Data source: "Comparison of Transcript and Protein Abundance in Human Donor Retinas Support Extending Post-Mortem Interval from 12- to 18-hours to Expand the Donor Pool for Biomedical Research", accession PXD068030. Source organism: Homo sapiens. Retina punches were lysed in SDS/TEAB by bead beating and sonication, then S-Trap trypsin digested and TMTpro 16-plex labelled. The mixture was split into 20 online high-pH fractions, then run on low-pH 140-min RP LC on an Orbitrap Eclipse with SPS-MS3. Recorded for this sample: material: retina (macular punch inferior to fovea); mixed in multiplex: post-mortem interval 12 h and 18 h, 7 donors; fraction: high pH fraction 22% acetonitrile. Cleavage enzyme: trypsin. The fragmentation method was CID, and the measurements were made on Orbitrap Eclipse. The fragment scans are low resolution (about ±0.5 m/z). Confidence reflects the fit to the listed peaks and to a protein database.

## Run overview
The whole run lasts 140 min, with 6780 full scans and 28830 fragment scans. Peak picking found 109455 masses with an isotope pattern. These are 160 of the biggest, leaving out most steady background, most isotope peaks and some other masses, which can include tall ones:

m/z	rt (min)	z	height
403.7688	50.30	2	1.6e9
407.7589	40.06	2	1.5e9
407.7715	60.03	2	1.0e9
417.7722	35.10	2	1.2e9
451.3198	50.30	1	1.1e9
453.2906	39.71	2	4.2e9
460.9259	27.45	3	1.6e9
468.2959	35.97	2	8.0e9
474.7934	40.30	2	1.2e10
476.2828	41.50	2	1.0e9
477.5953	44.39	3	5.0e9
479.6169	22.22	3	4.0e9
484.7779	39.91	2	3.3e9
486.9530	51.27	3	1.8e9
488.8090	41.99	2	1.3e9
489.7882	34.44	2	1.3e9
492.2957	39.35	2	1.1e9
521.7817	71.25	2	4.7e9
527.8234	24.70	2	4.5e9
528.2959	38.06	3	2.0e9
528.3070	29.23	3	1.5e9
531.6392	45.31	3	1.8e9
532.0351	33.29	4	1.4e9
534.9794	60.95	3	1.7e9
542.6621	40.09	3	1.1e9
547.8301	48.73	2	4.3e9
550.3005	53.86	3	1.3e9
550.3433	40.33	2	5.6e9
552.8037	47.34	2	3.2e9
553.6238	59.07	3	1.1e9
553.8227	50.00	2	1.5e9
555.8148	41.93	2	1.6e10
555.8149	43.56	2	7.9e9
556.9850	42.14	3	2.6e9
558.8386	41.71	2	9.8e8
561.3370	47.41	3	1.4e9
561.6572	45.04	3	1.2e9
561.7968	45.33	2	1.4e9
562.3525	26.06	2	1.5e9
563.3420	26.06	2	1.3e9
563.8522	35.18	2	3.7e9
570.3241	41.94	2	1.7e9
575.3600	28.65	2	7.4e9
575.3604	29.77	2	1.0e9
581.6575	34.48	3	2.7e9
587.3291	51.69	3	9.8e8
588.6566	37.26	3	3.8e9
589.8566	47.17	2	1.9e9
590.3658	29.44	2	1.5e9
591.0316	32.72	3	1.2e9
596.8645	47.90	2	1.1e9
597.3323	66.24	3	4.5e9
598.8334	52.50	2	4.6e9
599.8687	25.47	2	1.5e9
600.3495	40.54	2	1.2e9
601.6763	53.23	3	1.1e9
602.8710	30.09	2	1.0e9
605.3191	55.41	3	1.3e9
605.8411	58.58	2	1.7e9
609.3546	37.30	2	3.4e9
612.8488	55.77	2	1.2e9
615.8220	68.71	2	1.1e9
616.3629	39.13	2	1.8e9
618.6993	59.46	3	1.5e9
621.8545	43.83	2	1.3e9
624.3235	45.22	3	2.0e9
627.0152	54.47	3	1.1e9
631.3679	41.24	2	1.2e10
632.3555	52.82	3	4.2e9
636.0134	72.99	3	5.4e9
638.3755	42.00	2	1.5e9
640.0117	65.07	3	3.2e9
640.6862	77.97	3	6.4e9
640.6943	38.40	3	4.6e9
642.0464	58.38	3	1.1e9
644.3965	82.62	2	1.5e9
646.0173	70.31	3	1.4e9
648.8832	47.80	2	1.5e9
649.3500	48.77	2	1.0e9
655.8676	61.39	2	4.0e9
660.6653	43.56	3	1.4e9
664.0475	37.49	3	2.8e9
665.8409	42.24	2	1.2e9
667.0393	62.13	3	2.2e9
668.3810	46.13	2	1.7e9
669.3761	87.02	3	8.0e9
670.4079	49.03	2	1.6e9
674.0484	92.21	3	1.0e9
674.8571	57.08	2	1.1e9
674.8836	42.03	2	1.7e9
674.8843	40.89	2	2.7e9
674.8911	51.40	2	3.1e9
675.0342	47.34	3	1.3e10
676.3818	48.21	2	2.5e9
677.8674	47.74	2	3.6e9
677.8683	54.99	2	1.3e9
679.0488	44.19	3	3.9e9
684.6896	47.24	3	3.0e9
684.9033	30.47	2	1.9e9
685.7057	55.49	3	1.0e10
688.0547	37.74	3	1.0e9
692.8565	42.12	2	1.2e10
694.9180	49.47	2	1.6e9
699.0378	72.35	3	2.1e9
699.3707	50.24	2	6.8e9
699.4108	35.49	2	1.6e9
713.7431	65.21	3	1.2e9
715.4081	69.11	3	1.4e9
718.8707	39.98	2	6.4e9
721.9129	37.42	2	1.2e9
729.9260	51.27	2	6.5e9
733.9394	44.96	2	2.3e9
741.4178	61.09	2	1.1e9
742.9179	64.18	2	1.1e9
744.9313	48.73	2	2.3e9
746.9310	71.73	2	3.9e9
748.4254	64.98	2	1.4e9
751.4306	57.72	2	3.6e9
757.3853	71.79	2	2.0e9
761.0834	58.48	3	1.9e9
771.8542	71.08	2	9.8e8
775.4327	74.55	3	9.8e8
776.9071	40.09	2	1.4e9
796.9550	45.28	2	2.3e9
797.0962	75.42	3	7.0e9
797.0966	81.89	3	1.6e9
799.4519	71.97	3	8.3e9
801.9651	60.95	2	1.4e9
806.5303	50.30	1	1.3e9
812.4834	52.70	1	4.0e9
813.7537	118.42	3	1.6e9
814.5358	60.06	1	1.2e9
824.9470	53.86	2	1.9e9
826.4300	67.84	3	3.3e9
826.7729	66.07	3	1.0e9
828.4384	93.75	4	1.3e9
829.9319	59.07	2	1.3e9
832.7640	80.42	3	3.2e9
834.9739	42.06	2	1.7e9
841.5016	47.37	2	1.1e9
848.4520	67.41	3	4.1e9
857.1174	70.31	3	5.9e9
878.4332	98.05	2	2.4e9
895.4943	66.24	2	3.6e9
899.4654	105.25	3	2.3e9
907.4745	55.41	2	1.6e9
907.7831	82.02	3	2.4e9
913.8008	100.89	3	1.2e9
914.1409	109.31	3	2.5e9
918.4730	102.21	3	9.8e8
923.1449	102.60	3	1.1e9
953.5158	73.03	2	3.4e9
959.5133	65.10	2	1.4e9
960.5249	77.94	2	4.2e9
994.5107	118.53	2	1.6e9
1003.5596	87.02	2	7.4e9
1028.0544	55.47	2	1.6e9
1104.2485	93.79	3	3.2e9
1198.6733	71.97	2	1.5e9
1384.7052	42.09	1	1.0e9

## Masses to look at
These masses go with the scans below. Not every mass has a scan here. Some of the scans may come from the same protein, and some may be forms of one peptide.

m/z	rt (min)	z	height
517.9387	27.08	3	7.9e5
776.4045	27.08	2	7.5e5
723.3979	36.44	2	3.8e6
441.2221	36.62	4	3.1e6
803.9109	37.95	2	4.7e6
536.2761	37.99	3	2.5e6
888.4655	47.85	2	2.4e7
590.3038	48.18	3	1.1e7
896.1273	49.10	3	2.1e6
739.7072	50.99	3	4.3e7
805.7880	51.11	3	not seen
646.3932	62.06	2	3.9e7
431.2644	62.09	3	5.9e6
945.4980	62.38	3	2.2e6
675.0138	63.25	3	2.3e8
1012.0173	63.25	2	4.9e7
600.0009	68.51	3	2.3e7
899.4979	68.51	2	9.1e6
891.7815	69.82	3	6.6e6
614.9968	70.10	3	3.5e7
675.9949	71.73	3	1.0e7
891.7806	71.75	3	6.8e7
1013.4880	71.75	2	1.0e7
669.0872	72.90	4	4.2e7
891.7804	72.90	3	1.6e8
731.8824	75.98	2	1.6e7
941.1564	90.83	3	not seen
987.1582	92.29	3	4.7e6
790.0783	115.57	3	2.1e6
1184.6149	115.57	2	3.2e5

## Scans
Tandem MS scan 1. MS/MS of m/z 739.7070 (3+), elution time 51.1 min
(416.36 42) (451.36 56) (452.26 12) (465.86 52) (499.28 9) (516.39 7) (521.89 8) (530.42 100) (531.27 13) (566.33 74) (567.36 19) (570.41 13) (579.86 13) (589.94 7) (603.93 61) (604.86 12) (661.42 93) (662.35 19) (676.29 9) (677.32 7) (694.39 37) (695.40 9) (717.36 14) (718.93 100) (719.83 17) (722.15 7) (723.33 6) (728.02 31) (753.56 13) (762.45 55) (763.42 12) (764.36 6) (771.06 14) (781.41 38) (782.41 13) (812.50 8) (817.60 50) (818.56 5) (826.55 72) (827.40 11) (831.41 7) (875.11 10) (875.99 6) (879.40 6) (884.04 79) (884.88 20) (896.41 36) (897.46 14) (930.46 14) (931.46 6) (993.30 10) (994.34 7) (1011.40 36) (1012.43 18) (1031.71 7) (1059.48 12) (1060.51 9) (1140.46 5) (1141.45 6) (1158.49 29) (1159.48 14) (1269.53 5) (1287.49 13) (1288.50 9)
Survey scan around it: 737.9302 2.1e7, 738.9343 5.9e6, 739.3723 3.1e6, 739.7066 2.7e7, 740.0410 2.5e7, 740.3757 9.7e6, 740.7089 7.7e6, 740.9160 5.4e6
Top candidate: [TMTpro]-GHAFNVEFDDSQDK[TMTpro], high, 99%
Source protein: Carbonic anhydrase 2 (CA2, P00918)
Ion assignments: 416.36 = b(5)^2, 451.36 = y(1), 452.26 = y(1) iso1, 465.86 = b(6)^2, 499.28 = b(2), 530.42 = b(7)^2, 566.33 = y(2), 567.36 = y(2) iso1, 570.41 = b(3), 579.86 = y(7)^2, 603.93 = b(8)^2, 661.42 = b(9)^2, 676.29 = y(3)-H2O, 694.39 = y(3), 695.40 = y(3) iso1, 717.36 = b(4), 718.93 = b(10)^2, 753.56 = b(11)-H2O^2, 762.45 = b(11)^2, 781.41 = y(4), 782.41 = y(4) iso1, 826.55 = b(12)^2, 831.41 = b(5), 879.40 = y(5)-NH3, 884.04 = b(13)^2, 896.41 = y(5), 897.46 = y(5) iso1, 930.46 = b(6), 931.46 = b(6) iso1, 1011.40 = y(6), 1012.43 = y(6) iso1, 1059.48 = b(7), 1060.51 = b(7) iso1, 1140.46 = y(7)-H2O, 1141.45 = y(7)-NH3, 1158.49 = y(7), 1159.48 = y(7) iso1, 1269.53 = y(8)-H2O, 1287.49 = y(8), 1288.50 = y(8) iso1

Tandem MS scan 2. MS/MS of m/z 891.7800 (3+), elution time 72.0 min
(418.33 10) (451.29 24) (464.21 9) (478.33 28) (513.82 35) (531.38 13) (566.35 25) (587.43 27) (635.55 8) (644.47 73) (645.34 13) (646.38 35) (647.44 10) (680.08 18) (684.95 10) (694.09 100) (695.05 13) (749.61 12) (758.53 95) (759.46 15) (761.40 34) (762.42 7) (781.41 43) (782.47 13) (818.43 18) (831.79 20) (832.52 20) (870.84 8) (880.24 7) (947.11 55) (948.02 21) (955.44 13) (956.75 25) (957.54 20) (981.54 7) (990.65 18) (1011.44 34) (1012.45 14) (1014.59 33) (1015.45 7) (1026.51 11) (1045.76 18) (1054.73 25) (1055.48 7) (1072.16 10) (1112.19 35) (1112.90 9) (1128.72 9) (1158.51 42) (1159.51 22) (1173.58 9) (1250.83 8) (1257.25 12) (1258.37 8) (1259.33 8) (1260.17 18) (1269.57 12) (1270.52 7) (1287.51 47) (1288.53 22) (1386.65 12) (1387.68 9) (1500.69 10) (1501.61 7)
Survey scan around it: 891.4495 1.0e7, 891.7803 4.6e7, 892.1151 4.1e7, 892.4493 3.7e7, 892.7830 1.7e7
Relative to scan 1, the neutral mass is about 456.22 Da heavier. Recurring here: scan 1's y(1), y(2), y(4), y(6), y(7) and y(8). Moved by the same mass, divided by the ion's charge: that scan's b(2) to 955.44 (b(6) here), b(3) to 1026.51 (b(7) here), b(4) to 1173.58 (b(8) here), b(5)^2 to 644.47 (b(9)^2 here), b(7)^2 to 758.53 (b(11)^2 here).
Top candidate: [TMTpro]-ILN[Deamidated]N[Deamidated]GHAFNVEFDDSQDK[TMTpro], high, 99%
Source protein: Carbonic anhydrase 2 (CA2, P00918)
Ion assignments: 418.33 = b(1), 451.29 = y(1), 478.33 = b(6)^2, 513.82 = b(7)^2, 531.38 = b(2), 566.35 = y(2), 587.43 = b(8)^2, 644.47 = b(9)^2, 646.38 = b(3), 647.44 = b(3) iso1, 684.95 = b(10)-H2O^2 or y(9)-H2O^2, 694.09 = y(9)^2 or b(10)^2, 758.53 = b(11)^2, 761.40 = b(4), 762.42 = b(4) iso1, 781.41 = y(4), 782.47 = y(4) iso1, 818.43 = b(5), 831.79 = b(12)^2, 947.11 = b(14)^2, 955.44 = b(6), 981.54 = b(15)-H2O^2, 990.65 = b(15)^2, 1011.44 = y(6), 1012.45 = y(6) iso1, 1014.59 = y(15)^2, 1026.51 = b(7), 1054.73 = b(16)^2, 1072.16 = y(16)^2, 1112.19 = b(17)^2, 1128.72 = y(17)^2, 1158.51 = y(7), 1159.51 = y(7) iso1, 1173.58 = b(8), 1269.57 = y(8)-H2O or b(9)-H2O, 1287.51 = y(8), 1288.53 = y(8) iso1, 1386.65 = y(9) or b(10), 1500.69 = y(10), 1501.61 = y(10) iso1

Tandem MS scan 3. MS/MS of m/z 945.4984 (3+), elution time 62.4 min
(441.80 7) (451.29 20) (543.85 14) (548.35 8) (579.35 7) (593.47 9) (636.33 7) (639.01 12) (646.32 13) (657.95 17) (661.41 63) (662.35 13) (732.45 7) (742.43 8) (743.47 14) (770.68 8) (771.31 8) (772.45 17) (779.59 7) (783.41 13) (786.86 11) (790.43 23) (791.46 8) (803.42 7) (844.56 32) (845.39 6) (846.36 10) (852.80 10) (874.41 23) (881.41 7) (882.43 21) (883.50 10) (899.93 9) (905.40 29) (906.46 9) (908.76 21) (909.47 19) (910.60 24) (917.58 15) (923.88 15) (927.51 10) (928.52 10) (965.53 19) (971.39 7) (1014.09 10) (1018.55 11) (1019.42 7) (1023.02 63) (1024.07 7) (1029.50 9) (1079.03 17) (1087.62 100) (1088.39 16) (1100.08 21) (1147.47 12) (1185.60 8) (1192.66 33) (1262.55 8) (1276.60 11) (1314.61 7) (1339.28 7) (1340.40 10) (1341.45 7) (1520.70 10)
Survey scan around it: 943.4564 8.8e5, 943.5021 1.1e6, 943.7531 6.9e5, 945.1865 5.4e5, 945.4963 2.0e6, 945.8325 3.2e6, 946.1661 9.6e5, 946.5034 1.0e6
Top candidate: [TMTpro]-QNVHVFGVEGNSDELDEPIK[TMTpro], high, 99%
Source protein: Threonine synthase-like 2 (THNSL2, Q86YJ6)
Ion assignments: 441.80 = b(5)^2, 451.29 = y(1), 543.85 = b(7)^2, 593.47 = b(8)^2, 646.32 = b(3), 657.95 = b(9)^2, 661.41 = y(3), 662.35 = y(3) iso1, 732.45 = y(10)^2, 743.47 = b(11)^2, 772.45 = y(4)-H2O, 783.41 = b(4), 786.86 = b(12)^2, 790.43 = y(4), 791.46 = y(4) iso1, 844.56 = b(13)^2, 882.43 = b(5), 883.50 = b(5) iso1, 899.93 = b(14)-H2O^2, 905.40 = y(5), 906.46 = y(5) iso1, 908.76 = b(14)^2, 965.53 = b(15)^2, 1014.09 = b(16)-H2O^2, 1018.55 = y(6), 1019.42 = y(6) iso1, 1023.02 = b(16)^2, 1029.50 = b(6), 1087.62 = b(17)^2, 1147.47 = y(7), 1185.60 = b(8), 1192.66 = b(19)^2, 1262.55 = y(8), 1314.61 = b(9), 1520.70 = y(11)

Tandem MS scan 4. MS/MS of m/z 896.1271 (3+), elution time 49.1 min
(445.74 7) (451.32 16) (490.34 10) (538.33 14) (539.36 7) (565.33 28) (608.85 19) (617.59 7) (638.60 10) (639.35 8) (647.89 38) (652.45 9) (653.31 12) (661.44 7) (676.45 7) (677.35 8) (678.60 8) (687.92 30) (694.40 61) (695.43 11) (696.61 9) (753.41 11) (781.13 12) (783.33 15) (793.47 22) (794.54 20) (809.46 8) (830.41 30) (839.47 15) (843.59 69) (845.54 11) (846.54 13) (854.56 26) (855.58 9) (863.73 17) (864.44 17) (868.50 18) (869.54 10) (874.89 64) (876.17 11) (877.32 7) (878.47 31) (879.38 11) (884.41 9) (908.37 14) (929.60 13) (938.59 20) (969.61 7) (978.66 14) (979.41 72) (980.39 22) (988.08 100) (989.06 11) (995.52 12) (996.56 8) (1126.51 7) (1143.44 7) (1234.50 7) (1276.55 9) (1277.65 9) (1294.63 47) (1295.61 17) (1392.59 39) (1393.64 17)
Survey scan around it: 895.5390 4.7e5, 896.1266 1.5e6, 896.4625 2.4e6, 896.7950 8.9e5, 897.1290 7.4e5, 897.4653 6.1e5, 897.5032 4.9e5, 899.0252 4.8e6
Top candidate: [TMTpro]-STC[Carbamidomethyl]PSAAPSASAPAMTTVENK[TMTpro], high, 99%
Source protein: Cytospin-A (SPECC1L, Q69YQ0)
Ion assignments: 451.32 = y(1), 565.33 = y(2), 608.85 = b(10)-H2O^2, 647.89 = y(9)^2, 652.45 = b(11)-H2O^2, 653.31 = b(3), 661.44 = b(11)^2, 676.45 = y(3)-H2O, 677.35 = y(3)-NH3, 687.92 = b(12)-H2O^2, 694.40 = y(3), 695.43 = y(3) iso1, 753.41 = y(12)-H2O^2, 781.13 = b(14)^2, 793.47 = y(4), 809.46 = a(5), 845.54 = y(14)-H2O^2, 846.54 = b(15)^2, 854.56 = y(14)^2, 908.37 = b(6), 938.59 = b(17)-H2O^2, 979.41 = b(7), 980.39 = b(7) iso1, 988.08 = b(18)-H2O^2, 995.52 = y(6), 996.56 = y(6) iso1, 1126.51 = y(7), 1234.50 = b(10), 1294.63 = y(9), 1295.61 = y(9) iso1, 1392.59 = b(12), 1393.64 = b(12) iso1

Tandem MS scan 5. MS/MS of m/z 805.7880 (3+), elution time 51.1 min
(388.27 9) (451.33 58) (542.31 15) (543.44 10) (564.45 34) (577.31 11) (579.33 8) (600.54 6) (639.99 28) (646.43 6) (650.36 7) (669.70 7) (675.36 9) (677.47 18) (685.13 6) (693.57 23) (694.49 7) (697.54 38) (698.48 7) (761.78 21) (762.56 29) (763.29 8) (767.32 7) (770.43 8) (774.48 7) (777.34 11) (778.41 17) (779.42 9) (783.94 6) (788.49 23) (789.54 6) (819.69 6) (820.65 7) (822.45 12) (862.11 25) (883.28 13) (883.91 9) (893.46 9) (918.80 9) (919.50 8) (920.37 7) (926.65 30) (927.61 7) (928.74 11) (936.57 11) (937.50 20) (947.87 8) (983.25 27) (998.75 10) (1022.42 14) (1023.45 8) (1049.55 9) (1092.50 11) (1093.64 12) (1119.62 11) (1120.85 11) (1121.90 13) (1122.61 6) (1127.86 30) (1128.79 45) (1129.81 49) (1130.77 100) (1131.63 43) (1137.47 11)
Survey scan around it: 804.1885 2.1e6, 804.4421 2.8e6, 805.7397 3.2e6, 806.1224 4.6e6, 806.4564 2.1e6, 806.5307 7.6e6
Top candidate: [TMTpro]-K[TMTpro]LPSEDDEAEELK[TMTpro], high, 99%
Source protein: Cyclic nucleotide-gated channel beta-1 (CNGB1, Q14028)
Ion assignments: 451.33 = y(1), 564.45 = y(2), 639.99 = b(6)^2, 693.57 = y(3), 694.49 = y(3) iso1, 697.54 = b(7)^2, 761.78 = b(8)^2, 774.48 = y(11)-H2O^2, 788.49 = b(9)-H2O^2, 822.45 = y(4), 862.11 = b(10)^2, 893.46 = y(5), 926.65 = b(11)^2, 983.25 = b(12)^2, 1119.62 = y(7)-H2O, 1137.47 = y(7)

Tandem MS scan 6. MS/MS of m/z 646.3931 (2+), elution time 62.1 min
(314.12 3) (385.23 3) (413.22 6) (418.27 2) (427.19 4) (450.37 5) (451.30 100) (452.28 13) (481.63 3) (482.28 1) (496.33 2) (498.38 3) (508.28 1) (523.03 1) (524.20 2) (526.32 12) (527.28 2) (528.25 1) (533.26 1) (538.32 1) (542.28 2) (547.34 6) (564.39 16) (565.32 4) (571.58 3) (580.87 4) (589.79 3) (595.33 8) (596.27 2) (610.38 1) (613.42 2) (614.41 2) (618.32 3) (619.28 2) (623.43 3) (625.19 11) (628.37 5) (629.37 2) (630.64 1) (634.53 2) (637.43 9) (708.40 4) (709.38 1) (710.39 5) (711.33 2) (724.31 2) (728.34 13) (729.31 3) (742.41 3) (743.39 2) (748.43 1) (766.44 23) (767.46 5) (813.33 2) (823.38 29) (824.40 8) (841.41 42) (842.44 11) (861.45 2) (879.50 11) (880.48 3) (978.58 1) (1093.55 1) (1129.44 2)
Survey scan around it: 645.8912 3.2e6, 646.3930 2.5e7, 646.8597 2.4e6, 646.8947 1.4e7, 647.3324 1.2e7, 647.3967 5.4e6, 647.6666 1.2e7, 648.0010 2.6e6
Top candidate: VVDVLDSIK[TMTpro], high, 98%
Source protein: Carbonic anhydrase 2 (CA2, P00918)
Ion assignments: 314.12 = b(3), 385.23 = a(4), 413.22 = b(4), 451.30 = y(1), 452.28 = y(1) iso1, 498.38 = a(5), 526.32 = b(5), 527.28 = b(5) iso1, 564.39 = y(2), 565.32 = y(2) iso1, 623.43 = b(6)-H2O, 637.43 = precursor-H2O^2, 710.39 = b(7)-H2O, 711.33 = b(7)-H2O iso1, 728.34 = b(7), 729.31 = b(7) iso1, 766.44 = y(4), 767.46 = y(4) iso1, 823.38 = b(8)-H2O, 824.40 = b(8)-H2O iso1, 841.41 = b(8), 842.44 = b(8) iso1, 879.50 = y(5), 880.48 = y(5) iso1

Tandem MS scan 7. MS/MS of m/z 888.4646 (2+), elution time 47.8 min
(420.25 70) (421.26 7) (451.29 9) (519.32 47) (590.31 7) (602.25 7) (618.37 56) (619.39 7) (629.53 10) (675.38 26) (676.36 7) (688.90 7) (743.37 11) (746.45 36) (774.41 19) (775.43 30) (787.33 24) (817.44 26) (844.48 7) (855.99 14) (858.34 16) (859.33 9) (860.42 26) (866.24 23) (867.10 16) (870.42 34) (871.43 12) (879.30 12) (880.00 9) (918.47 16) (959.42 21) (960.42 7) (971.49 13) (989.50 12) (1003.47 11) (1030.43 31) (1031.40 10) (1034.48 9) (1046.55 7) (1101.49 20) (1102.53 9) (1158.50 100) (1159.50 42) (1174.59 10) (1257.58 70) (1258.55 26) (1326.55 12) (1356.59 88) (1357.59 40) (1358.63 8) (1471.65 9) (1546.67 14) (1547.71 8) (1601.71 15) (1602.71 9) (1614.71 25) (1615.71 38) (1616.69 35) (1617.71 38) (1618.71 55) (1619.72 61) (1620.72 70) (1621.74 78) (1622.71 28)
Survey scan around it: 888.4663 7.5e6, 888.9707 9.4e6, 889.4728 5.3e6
Top candidate: [TMTpro]-DVVGAATAGQTYYR, high, 99%
Source protein: Cyclic nucleotide-gated channel beta-1 (CNGB1, Q14028)
Ion assignments: 420.25 = b(1), 421.26 = b(1) iso1, 519.32 = b(2), 590.31 = a(3), 602.25 = y(4), 618.37 = b(3), 619.39 = b(3) iso1, 629.53 = y(12)^2, 675.38 = b(4), 676.36 = b(4) iso1, 746.45 = b(5), 787.33 = y(6), 817.44 = b(6), 858.34 = y(7), 859.33 = y(7) iso1, 879.30 = precursor-H2O^2, 918.47 = b(7), 959.42 = y(8), 960.42 = y(8) iso1, 971.49 = b(8)-H2O, 989.50 = b(8), 1030.43 = y(9), 1031.40 = y(9) iso1, 1046.55 = b(9), 1101.49 = y(10), 1102.53 = y(10) iso1, 1158.50 = y(11), 1159.50 = y(11) iso1, 1174.59 = b(10), 1257.58 = y(12), 1258.55 = y(12) iso1, 1356.59 = y(13), 1357.59 = y(13) iso1, 1601.71 = b(13), 1602.71 = b(13) iso1

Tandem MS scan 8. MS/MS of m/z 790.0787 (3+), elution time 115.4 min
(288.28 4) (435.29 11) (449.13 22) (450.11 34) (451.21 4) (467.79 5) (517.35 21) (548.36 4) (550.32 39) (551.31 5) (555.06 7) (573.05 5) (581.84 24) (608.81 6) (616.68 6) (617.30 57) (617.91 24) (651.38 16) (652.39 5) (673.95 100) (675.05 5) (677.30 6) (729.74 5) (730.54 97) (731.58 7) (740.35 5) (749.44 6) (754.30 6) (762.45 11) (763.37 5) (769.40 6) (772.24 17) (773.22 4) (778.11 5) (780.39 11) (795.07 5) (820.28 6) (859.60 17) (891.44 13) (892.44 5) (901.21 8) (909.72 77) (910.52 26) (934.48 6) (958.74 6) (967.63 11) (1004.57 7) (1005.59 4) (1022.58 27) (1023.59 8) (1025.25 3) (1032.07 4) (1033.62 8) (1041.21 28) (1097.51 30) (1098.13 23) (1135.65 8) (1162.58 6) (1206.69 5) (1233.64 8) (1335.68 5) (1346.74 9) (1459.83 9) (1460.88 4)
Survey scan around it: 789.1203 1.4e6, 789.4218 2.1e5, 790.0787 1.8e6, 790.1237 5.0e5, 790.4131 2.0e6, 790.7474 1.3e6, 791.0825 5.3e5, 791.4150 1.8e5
Top candidate: [TMTpro]-SDLEANVEALIQ[Deamidated]ETDFLR, high, 99%
Ion assignments: 288.28 = y(2), 435.29 = y(3), 517.35 = b(7)^2, 550.32 = y(4), 551.31 = y(4) iso1, 581.84 = b(8)^2, 617.30 = b(9)^2, 651.38 = y(5), 652.39 = y(5) iso1, 673.95 = b(10)^2, 730.54 = b(11)^2, 749.44 = b(4), 762.45 = y(6)-H2O, 780.39 = y(6), 795.07 = b(12)^2, 859.60 = b(13)^2, 891.44 = y(7)-H2O, 901.21 = b(14)-H2O^2, 909.72 = b(14)^2, 934.48 = b(6), 967.63 = b(15)^2, 1004.57 = y(8)-H2O, 1005.59 = y(8)-H2O iso1, 1022.58 = y(8), 1023.59 = y(8) iso1, 1032.07 = b(16)-H2O^2, 1033.62 = b(7), 1041.21 = b(16)^2, 1097.51 = b(17)^2, 1135.65 = y(9), 1162.58 = b(8), 1206.69 = y(10), 1233.64 = b(9), 1335.68 = y(11), 1346.74 = b(10), 1459.83 = b(11), 1460.88 = b(11) iso1

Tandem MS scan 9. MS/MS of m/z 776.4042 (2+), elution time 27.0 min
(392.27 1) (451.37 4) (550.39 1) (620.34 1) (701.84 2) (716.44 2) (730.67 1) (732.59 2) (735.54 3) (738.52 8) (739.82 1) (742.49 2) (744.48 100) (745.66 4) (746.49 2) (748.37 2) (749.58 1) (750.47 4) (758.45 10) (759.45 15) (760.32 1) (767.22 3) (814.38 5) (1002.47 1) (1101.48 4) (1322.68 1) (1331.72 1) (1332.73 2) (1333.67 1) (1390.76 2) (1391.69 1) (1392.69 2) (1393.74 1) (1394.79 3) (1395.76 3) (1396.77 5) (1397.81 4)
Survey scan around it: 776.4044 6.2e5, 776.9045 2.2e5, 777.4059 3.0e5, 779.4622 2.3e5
Top candidate: [TMTpro]-SC[Carbamidomethyl]M[Oxidation]DSTVK[TMTpro], fairly high, 90%
Source protein: Cyclic nucleotide-gated channel beta-1 (CNGB1, Q14028)
Ion assignments: 451.37 = y(1), 738.52 = y(4), 814.38 = b(4), 1002.47 = b(6), 1101.48 = b(7)

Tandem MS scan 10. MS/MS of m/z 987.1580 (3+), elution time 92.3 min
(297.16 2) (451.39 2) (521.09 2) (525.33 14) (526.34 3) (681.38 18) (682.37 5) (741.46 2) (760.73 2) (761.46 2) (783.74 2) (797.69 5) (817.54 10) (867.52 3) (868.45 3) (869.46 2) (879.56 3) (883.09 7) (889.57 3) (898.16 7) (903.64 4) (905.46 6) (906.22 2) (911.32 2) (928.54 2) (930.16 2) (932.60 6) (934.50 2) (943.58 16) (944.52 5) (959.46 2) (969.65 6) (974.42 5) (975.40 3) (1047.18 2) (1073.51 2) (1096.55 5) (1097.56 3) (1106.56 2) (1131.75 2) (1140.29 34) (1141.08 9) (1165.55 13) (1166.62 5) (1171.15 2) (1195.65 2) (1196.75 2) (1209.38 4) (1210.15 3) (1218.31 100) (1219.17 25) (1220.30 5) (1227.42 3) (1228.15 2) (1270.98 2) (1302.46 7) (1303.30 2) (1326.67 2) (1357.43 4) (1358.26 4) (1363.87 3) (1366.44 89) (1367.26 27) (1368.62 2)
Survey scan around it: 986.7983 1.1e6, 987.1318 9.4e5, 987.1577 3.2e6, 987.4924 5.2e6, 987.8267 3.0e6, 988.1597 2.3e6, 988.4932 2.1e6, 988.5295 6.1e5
Top candidate: [TMTpro]-LNFNGEGEPEELMVDNWRPAQPL, fairly high, 90%
Source protein: Carbonic anhydrase 2 (CA2, P00918)
Ion assignments: 525.33 = y(5), 526.34 = y(5) iso1, 681.38 = y(6), 682.37 = y(6) iso1, 817.54 = b(12)^2, 867.52 = y(7), 883.09 = b(13)^2, 898.16 = y(15)^2, 932.60 = b(14)^2, 1096.55 = y(9), 1097.56 = y(9) iso1, 1140.29 = b(17)^2, 1165.55 = b(8), 1166.62 = b(8) iso1, 1195.65 = y(10), 1196.75 = y(10) iso1, 1218.31 = b(18)^2, 1302.46 = b(20)^2, 1326.67 = y(11), 1366.44 = b(21)^2

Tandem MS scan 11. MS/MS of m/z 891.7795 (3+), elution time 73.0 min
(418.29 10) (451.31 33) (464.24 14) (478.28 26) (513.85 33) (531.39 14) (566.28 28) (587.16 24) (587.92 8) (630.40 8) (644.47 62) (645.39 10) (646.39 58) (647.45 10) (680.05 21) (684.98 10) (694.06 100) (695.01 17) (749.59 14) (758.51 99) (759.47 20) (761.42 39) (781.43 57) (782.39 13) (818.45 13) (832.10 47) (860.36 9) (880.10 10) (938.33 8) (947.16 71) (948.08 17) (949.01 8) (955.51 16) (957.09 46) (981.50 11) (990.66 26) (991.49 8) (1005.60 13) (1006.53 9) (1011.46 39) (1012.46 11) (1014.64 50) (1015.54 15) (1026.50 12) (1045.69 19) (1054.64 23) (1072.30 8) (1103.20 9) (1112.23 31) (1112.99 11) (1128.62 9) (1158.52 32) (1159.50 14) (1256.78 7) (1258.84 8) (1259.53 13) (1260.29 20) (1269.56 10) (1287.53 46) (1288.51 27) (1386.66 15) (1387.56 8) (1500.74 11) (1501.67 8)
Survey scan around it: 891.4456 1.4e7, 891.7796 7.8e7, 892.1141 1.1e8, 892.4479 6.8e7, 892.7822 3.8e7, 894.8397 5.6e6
Same precursor as scan 2. The peaks in common include scan 2's y(4), y(6), y(7), y(8), y(10), y(15)^2, y(16)^2 and y(17)^2.
Top candidate: [TMTpro]-ILN[Deamidated]N[Deamidated]GHAFNVEFDDSQDK[TMTpro], high, 99%
Source protein: Carbonic anhydrase 2 (CA2, P00918)
Ion assignments: 418.29 = b(1), 451.31 = y(1), 478.28 = b(6)^2, 513.85 = b(7)^2, 531.39 = b(2), 566.28 = y(2), 644.47 = b(9)^2, 646.39 = b(3), 647.45 = b(3) iso1, 684.98 = b(10)-H2O^2 or y(9)-H2O^2, 694.06 = b(10)^2 or y(9)^2, 749.59 = b(11)-H2O^2, 758.51 = b(11)^2, 761.42 = b(4), 781.43 = y(4), 782.39 = y(4) iso1, 818.45 = b(5), 832.10 = b(12)^2, 860.36 = y(12)^2, 947.16 = b(14)^2, 955.51 = b(6), 957.09 = y(14)^2, 981.50 = b(15)-H2O^2, 990.66 = b(15)^2, 1005.60 = y(15)-H2O^2, 1011.46 = y(6), 1012.46 = y(6) iso1, 1014.64 = y(15)^2, 1026.50 = b(7), 1045.69 = b(16)-H2O^2, 1054.64 = b(16)^2, 1072.30 = y(16)^2, 1103.20 = b(17)-H2O^2, 1112.23 = b(17)^2, 1128.62 = y(17)^2, 1158.52 = y(7), 1159.50 = y(7) iso1, 1287.53 = y(8), 1288.51 = y(8) iso1, 1386.66 = y(9) or b(10), 1500.74 = y(10), 1501.67 = y(10) iso1

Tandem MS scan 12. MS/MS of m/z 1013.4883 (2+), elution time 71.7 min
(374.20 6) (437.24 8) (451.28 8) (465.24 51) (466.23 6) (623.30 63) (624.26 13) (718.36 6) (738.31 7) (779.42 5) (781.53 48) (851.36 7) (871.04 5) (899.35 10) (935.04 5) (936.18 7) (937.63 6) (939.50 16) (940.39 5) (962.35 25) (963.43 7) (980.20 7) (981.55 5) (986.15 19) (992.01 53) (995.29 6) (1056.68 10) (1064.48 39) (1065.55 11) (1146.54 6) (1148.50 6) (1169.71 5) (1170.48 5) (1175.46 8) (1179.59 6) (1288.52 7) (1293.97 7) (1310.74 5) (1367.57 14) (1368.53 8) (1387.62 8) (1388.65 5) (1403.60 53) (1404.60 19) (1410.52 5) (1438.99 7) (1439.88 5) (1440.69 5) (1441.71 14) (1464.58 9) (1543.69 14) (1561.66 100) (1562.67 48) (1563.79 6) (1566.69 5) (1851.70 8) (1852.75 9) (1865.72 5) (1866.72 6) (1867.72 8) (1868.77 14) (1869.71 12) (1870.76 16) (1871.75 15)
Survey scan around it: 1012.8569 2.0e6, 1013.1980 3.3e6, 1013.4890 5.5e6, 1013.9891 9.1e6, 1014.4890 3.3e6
Top candidate: [TMTpro]-C[Carbamidomethyl]PPGMDNVLDYGLDR, high, 99%
Source protein: Regulator of G-protein signaling 9 (RGS9, O75916)
Ion assignments: 437.24 = a(1), 465.24 = b(1), 466.23 = b(1) iso1, 623.30 = y(5), 624.26 = y(5) iso1, 738.31 = y(6), 781.53 = y(14)^2, 851.36 = y(7), 962.35 = b(6), 963.43 = b(6) iso1, 1064.48 = y(9), 1065.55 = y(9) iso1, 1175.46 = b(8), 1179.59 = y(10), 1288.52 = b(9), 1367.57 = y(12), 1368.53 = y(12) iso1, 1403.60 = b(10), 1404.60 = b(10) iso1, 1464.58 = y(13), 1543.69 = y(14)-H2O, 1561.66 = y(14), 1562.67 = y(14) iso1, 1566.69 = b(11), 1851.70 = b(14), 1852.75 = b(14) iso1

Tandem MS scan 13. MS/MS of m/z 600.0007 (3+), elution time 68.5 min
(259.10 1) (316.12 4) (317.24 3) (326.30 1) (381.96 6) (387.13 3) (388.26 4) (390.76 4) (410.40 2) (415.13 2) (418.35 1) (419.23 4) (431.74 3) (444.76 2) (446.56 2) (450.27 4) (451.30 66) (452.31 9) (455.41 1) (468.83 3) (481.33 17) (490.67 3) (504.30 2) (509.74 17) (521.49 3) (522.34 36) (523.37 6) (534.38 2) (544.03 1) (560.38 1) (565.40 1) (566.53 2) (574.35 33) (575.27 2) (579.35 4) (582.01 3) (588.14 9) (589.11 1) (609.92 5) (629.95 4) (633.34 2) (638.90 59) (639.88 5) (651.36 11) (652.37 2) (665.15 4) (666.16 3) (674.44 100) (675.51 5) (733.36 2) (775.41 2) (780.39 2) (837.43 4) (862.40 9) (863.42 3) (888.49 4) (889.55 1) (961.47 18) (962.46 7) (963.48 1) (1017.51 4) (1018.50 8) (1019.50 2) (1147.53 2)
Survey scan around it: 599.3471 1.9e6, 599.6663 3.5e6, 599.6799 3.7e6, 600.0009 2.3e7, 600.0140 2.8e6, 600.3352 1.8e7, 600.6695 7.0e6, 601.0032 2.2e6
Top candidate: [TMTpro]-LWEEVGEEAK[TMTpro], high, 99%
Source protein: Cyclic nucleotide-gated channel beta-1 (CNGB1, Q14028)
Ion assignments: 390.76 = y(4)^2, 419.23 = y(5)^2, 451.30 = y(1), 452.31 = y(1) iso1, 468.83 = y(6)^2, 481.33 = b(5)^2, 504.30 = y(2)-H2O, 509.74 = b(6)^2, 522.34 = y(2), 523.37 = y(2) iso1, 574.35 = b(7)^2, 638.90 = b(8)^2, 651.36 = y(3), 652.37 = y(3) iso1, 674.44 = b(9)^2, 733.36 = b(3), 780.39 = y(4), 837.43 = y(5), 862.40 = b(4), 863.42 = b(4) iso1, 961.47 = b(5), 962.46 = b(5) iso1, 1018.50 = b(6), 1019.50 = b(6) iso1, 1147.53 = b(7)

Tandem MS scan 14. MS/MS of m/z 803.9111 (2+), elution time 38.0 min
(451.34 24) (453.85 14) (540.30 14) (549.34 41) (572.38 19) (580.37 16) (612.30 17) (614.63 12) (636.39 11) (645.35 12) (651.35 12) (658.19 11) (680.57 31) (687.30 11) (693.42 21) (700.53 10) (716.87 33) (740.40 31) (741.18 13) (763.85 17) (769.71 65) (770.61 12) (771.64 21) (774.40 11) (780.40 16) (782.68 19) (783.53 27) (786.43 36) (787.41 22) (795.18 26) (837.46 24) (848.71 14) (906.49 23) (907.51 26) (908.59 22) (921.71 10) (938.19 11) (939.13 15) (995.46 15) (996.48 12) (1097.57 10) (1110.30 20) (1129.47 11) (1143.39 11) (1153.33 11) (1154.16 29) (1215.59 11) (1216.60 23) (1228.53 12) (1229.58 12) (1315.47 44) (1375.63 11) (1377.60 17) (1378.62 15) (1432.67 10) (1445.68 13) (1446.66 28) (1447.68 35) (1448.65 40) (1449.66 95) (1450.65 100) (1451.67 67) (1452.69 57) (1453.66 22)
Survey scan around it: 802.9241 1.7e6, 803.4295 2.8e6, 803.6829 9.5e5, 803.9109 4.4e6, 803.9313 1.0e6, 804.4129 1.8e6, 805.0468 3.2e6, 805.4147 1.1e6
Top candidate: [TMTpro]-SGYSQSSQVFGR, fairly high, 90%
Source protein: Neurofilament light polypeptide (NEFL, P07196)
Ion assignments: 612.30 = b(3), 693.42 = y(6), 780.40 = y(7), 795.18 = precursor-H2O^2, 995.46 = y(9), 1129.47 = b(8), 1215.59 = y(11), 1228.53 = b(9), 1375.63 = b(10), 1432.67 = b(11)

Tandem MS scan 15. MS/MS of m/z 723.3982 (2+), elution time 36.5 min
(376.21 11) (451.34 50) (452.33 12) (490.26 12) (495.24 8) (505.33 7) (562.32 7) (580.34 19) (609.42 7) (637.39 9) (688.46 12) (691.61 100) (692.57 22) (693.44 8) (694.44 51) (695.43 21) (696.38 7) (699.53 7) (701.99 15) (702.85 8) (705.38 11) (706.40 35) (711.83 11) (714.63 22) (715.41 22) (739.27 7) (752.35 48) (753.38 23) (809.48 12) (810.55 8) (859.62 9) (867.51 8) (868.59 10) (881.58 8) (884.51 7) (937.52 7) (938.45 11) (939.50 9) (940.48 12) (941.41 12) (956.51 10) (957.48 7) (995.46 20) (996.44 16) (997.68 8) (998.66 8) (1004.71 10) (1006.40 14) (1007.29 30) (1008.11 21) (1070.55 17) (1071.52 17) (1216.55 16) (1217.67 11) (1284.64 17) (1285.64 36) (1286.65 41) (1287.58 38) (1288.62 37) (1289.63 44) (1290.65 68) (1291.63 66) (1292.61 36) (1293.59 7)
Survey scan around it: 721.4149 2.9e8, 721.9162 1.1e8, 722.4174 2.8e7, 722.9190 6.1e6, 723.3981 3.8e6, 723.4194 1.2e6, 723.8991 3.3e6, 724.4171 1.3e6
Top candidate: [TMTpro]-ANFN[Deamidated]NEK[TMTpro], fairly high, 95%
Source protein: Acylphosphatase-1 (ACYP1, P07311)
Ion assignments: 376.21 = b(1), 451.34 = y(1), 452.33 = y(1) iso1, 490.26 = b(2), 562.32 = y(2)-H2O, 580.34 = y(2), 609.42 = a(3), 637.39 = b(3), 694.44 = y(3), 695.43 = y(3) iso1, 714.63 = precursor-H2O^2, 752.35 = b(4), 753.38 = b(4) iso1, 809.48 = y(4), 938.45 = y(5)-H2O, 956.51 = y(5), 957.48 = y(5) iso1, 995.46 = b(6), 1070.55 = y(6)

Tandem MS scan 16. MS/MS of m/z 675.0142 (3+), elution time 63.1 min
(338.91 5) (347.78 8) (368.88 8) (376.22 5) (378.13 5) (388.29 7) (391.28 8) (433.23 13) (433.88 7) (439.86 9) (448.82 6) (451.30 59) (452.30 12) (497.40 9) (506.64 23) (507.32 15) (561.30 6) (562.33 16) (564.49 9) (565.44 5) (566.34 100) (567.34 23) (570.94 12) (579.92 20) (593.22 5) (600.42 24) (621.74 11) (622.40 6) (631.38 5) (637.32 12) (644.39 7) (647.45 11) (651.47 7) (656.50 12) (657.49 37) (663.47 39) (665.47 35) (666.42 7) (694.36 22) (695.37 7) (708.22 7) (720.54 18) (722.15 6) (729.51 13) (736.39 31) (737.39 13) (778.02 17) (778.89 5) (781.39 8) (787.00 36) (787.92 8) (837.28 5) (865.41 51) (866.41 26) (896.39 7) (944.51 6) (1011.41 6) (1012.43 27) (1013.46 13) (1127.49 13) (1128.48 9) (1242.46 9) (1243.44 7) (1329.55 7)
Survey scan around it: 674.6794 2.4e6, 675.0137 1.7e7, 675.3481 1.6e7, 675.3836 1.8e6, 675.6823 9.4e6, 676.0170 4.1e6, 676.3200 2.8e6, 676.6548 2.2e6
Compared with scan 1, this peptide measures about 194.08 Da lighter. Recurring here: that scan's y(1), y(2), y(3), y(4), y(5), y(6) and y(7)^2. Moved by the same mass, divided by the ion's charge: that scan's b(3) to 376.22 (b(1) here), b(5) to 637.32 (b(3) here), b(6) to 736.39 (b(4) here), b(7) to 865.41 (b(5) here), b(9)^2 to 564.49 (b(7)^2 here).
Top candidate: [TMTpro]-AFNVEFDDSQDK[TMTpro], high, 99%
Source protein: Carbonic anhydrase 2 (CA2, P00918)
Ion assignments: 347.78 = y(3)^2, 376.22 = b(1), 391.28 = y(4)^2, 433.23 = y(1)-H2O or b(5)^2, 448.82 = y(5)^2, 451.30 = y(1), 452.30 = y(1) iso1, 497.40 = y(6)-H2O^2, 506.64 = b(6)^2 or y(6)^2, 564.49 = b(7)^2, 566.34 = y(2), 567.34 = y(2) iso1, 570.94 = y(7)-H2O^2, 579.92 = y(7)^2, 621.74 = b(8)^2, 637.32 = b(3), 644.39 = y(8)^2, 656.50 = b(9)-H2O^2, 665.47 = b(9)^2, 694.36 = y(3), 695.37 = y(3) iso1, 720.54 = b(10)-H2O^2, 729.51 = b(10)^2, 736.39 = b(4), 737.39 = b(4) iso1, 778.02 = b(11)-H2O^2, 781.39 = y(4), 787.00 = b(11)^2, 865.41 = b(5), 866.41 = b(5) iso1, 896.39 = y(5), 1011.41 = y(6), 1012.43 = b(6), 1013.46 = b(6) iso1, 1127.49 = b(7), 1128.48 = b(7) iso1, 1242.46 = b(8), 1243.44 = b(8) iso1, 1329.55 = b(9)

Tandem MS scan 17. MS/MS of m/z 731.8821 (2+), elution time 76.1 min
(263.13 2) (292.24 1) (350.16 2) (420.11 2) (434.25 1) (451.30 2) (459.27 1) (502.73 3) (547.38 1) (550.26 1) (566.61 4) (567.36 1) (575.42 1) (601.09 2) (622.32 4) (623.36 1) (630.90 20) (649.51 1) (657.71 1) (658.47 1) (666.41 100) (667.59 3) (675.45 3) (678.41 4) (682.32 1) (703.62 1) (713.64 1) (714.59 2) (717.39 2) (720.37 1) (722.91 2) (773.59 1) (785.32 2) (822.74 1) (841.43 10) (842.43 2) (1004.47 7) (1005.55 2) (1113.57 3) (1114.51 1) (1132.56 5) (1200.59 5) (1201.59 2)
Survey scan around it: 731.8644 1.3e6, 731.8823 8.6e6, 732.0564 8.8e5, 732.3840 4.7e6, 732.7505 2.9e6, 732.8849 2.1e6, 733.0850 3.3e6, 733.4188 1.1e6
Top candidate: [TMTpro]-EIMYYQQAL, fairly high, 90%
Source protein: Regulator of G-protein signaling 9 (RGS9, O75916)
Ion assignments: 622.32 = y(5), 623.36 = y(5) iso1, 630.90 = b(7)^2, 678.41 = b(3), 785.32 = y(6), 841.43 = b(4), 842.43 = b(4) iso1, 1004.47 = b(5), 1005.55 = b(5) iso1, 1132.56 = b(6)

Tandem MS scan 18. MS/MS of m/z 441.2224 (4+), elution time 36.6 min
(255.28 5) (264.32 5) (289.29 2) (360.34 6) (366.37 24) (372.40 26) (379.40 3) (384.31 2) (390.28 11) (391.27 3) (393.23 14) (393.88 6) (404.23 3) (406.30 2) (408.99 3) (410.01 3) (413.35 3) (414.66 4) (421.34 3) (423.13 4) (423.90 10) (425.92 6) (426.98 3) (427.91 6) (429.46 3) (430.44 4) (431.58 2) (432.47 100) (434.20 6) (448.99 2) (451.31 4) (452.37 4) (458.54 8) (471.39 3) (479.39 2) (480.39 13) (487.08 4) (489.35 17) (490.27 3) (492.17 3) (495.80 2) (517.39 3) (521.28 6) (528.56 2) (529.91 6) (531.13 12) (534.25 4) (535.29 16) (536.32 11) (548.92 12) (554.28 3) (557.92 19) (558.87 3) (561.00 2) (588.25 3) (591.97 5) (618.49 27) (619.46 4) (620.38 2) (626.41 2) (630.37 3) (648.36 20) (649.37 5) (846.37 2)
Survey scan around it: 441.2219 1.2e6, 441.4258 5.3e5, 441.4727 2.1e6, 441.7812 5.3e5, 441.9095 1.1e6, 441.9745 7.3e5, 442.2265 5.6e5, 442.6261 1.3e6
Top candidate: [TMTpro]-ETIHMFGDHTNR, high, 99%
Source protein: WD and tetratricopeptide repeats protein 1 (WDTC1, Q8N5D0)
Ion assignments: 289.29 = y(2), 372.40 = y(9)^3, 390.28 = y(3), 391.27 = y(3) iso1, 393.23 = b(4)^2, 423.90 = y(7)^2, 434.20 = b(1), 458.54 = b(9)^3 or b(5)^2, 480.39 = y(8)-H2O^2, 489.35 = y(8)^2, 535.29 = b(2), 548.92 = y(9)-H2O^2, 557.92 = y(9)^2, 618.49 = b(8)^2, 648.36 = b(3), 649.37 = b(3) iso1, 846.37 = y(7)

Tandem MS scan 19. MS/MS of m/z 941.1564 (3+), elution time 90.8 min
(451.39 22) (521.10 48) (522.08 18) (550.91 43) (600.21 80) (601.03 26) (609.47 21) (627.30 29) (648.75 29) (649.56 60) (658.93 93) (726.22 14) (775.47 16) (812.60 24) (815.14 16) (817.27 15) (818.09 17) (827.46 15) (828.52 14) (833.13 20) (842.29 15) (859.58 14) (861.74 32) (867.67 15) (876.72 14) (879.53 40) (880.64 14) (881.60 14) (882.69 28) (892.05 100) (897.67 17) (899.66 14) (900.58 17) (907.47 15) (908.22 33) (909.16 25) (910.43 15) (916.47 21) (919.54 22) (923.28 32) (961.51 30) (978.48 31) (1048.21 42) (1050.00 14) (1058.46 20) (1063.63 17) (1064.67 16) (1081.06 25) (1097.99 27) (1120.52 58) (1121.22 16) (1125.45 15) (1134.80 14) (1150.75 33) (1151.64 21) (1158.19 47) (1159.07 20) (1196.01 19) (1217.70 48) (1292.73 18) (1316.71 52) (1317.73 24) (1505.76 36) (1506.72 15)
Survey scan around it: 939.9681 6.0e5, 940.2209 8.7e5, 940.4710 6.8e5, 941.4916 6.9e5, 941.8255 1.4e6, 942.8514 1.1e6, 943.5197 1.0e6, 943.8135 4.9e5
Top candidate: [TMTpro]-GGGEVEALTVVPQGQQGLAVFTSESG, low, 60%; anything else, low, 40%
Source protein: Interferon-induced 35 kDa protein (IFI35, P80217), if the peptide is right
Ion assignments: 627.30 = y(6), 726.22 = y(7), 910.43 = y(9), 1097.99 = b(20)^2, 1217.70 = b(10), 1316.71 = b(11), 1317.73 = b(11) iso1, 1505.76 = y(15), 1506.72 = y(15) iso1

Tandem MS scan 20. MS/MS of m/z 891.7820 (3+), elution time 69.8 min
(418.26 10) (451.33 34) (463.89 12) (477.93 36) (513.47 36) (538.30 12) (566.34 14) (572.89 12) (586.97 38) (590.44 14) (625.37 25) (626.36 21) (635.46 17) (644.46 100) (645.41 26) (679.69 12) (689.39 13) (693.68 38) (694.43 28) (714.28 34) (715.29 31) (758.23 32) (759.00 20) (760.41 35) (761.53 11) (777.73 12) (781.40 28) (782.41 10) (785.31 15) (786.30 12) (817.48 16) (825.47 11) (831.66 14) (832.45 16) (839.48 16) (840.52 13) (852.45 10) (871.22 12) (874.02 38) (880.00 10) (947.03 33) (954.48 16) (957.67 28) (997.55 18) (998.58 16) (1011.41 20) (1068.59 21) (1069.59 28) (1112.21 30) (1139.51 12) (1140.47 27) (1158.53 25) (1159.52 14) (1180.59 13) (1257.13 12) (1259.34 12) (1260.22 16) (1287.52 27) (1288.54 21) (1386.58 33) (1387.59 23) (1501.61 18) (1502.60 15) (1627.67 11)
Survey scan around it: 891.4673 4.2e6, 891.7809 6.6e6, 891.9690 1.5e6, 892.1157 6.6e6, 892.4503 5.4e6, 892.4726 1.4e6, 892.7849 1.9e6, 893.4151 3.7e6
Same precursor as scan 2, but 2 min earlier. A modification may sit on another residue here, which would move the fragments between the two sites. The peaks in common include that scan's b(14)^2, b(17)^2, y(1), y(2), y(4), y(6), y(7) and y(8).
Top candidate: [TMTpro]-ILNN[Deamidated]GHAFN[Deamidated]VEFDDSQDK[TMTpro], fairly high, 95%
Source protein: Carbonic anhydrase 2 (CA2, P00918)
Ion assignments: 418.26 = b(1), 451.33 = y(1), 477.93 = b(6)^2, 513.47 = b(7)^2, 566.34 = y(2), 586.97 = b(8)^2, 644.46 = b(9)^2, 693.68 = y(9)^2 or b(10)^2, 758.23 = b(11)^2, 760.41 = b(4), 761.53 = b(4) iso1, 781.40 = y(4), 782.41 = y(4) iso1, 817.48 = b(5), 947.03 = b(14)^2, 954.48 = b(6), 957.67 = y(14)^2, 997.55 = a(7), 1011.41 = y(6), 1112.21 = b(17)^2, 1140.47 = y(7)-H2O, 1158.53 = y(7), 1159.52 = y(7) iso1, 1287.52 = y(8), 1288.54 = y(8) iso1, 1386.58 = y(9), 1387.59 = y(9) iso1, 1501.61 = y(10), 1502.60 = y(10) iso1

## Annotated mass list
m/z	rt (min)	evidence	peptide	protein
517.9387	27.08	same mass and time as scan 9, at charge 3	[TMTpro]-SC[Carbamidomethyl]M[Oxidation]DSTVK[TMTpro]	CNGB1
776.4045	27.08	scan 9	[TMTpro]-SC[Carbamidomethyl]M[Oxidation]DSTVK[TMTpro]	CNGB1
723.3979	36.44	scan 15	[TMTpro]-ANFN[Deamidated]NEK[TMTpro]	ACYP1
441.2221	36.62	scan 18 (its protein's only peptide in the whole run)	[TMTpro]-ETIHMFGDHTNR	WDTC1 (rests on one peptide)
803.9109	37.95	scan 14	[TMTpro]-SGYSQSSQVFGR	NEFL
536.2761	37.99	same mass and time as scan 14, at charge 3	[TMTpro]-SGYSQSSQVFGR	NEFL
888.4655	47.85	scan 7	[TMTpro]-DVVGAATAGQTYYR	CNGB1
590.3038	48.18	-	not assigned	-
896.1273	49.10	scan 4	[TMTpro]-STC[Carbamidomethyl]PSAAPSASAPAMTTVENK[TMTpro]	SPECC1L
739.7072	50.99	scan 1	[TMTpro]-GHAFNVEFDDSQDK[TMTpro]	CA2
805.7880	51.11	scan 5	[TMTpro]-K[TMTpro]LPSEDDEAEELK[TMTpro]	CNGB1
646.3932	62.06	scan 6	VVDVLDSIK[TMTpro]	CA2
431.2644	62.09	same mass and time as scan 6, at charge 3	VVDVLDSIK[TMTpro]	CA2
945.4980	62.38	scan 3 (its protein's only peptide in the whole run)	[TMTpro]-QNVHVFGVEGNSDELDEPIK[TMTpro]	THNSL2 (rests on one peptide)
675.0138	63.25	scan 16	[TMTpro]-AFNVEFDDSQDK[TMTpro]	CA2
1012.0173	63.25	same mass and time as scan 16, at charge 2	[TMTpro]-AFNVEFDDSQDK[TMTpro]	CA2
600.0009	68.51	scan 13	[TMTpro]-LWEEVGEEAK[TMTpro]	CNGB1
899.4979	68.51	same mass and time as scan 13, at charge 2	[TMTpro]-LWEEVGEEAK[TMTpro]	CNGB1
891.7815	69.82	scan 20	[TMTpro]-ILNN[Deamidated]GHAFN[Deamidated]VEFDDSQDK[TMTpro]	CA2
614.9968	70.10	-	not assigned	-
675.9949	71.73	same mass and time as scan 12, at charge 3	[TMTpro]-C[Carbamidomethyl]PPGMDNVLDYGLDR	RGS9
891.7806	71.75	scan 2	[TMTpro]-ILN[Deamidated]N[Deamidated]GHAFNVEFDDSQDK[TMTpro]	CA2
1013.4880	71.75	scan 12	[TMTpro]-C[Carbamidomethyl]PPGMDNVLDYGLDR	RGS9
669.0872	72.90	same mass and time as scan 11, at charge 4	[TMTpro]-ILN[Deamidated]N[Deamidated]GHAFNVEFDDSQDK[TMTpro]	CA2
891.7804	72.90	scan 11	[TMTpro]-ILN[Deamidated]N[Deamidated]GHAFNVEFDDSQDK[TMTpro]	CA2
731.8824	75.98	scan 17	[TMTpro]-EIMYYQQAL	RGS9
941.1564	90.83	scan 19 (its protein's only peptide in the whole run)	[TMTpro]-GGGEVEALTVVPQGQQGLAVFTSESG (uncertain)	IFI35, if the peptide is right (rests on one peptide)
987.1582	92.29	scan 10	[TMTpro]-LNFNGEGEPEELMVDNWRPAQPL	CA2
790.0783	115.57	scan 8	[TMTpro]-SDLEANVEALIQ[Deamidated]ETDFLR	-
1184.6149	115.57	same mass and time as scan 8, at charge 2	[TMTpro]-SDLEANVEALIQ[Deamidated]ETDFLR	-

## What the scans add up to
- Scans 1, 2, 6, 10, 11, 16 and 20: 5 peptides of Carbonic anhydrase 2 (CA2, P00918). These scans cover residues 59-76, 159-167 and 228-250 of its 260 residues.
- Scans 5, 7, 9 and 13: 4 peptides of Cyclic nucleotide-gated channel beta-1 (CNGB1, Q14028). These scans cover residues 405-414, 514-526 and 881-902 of its 1251 residues.
- Scans 12 and 17: 2 peptides of Regulator of G-protein signaling 9 (RGS9, O75916). These scans cover residues 193-207 and 228-236 of its 674 residues.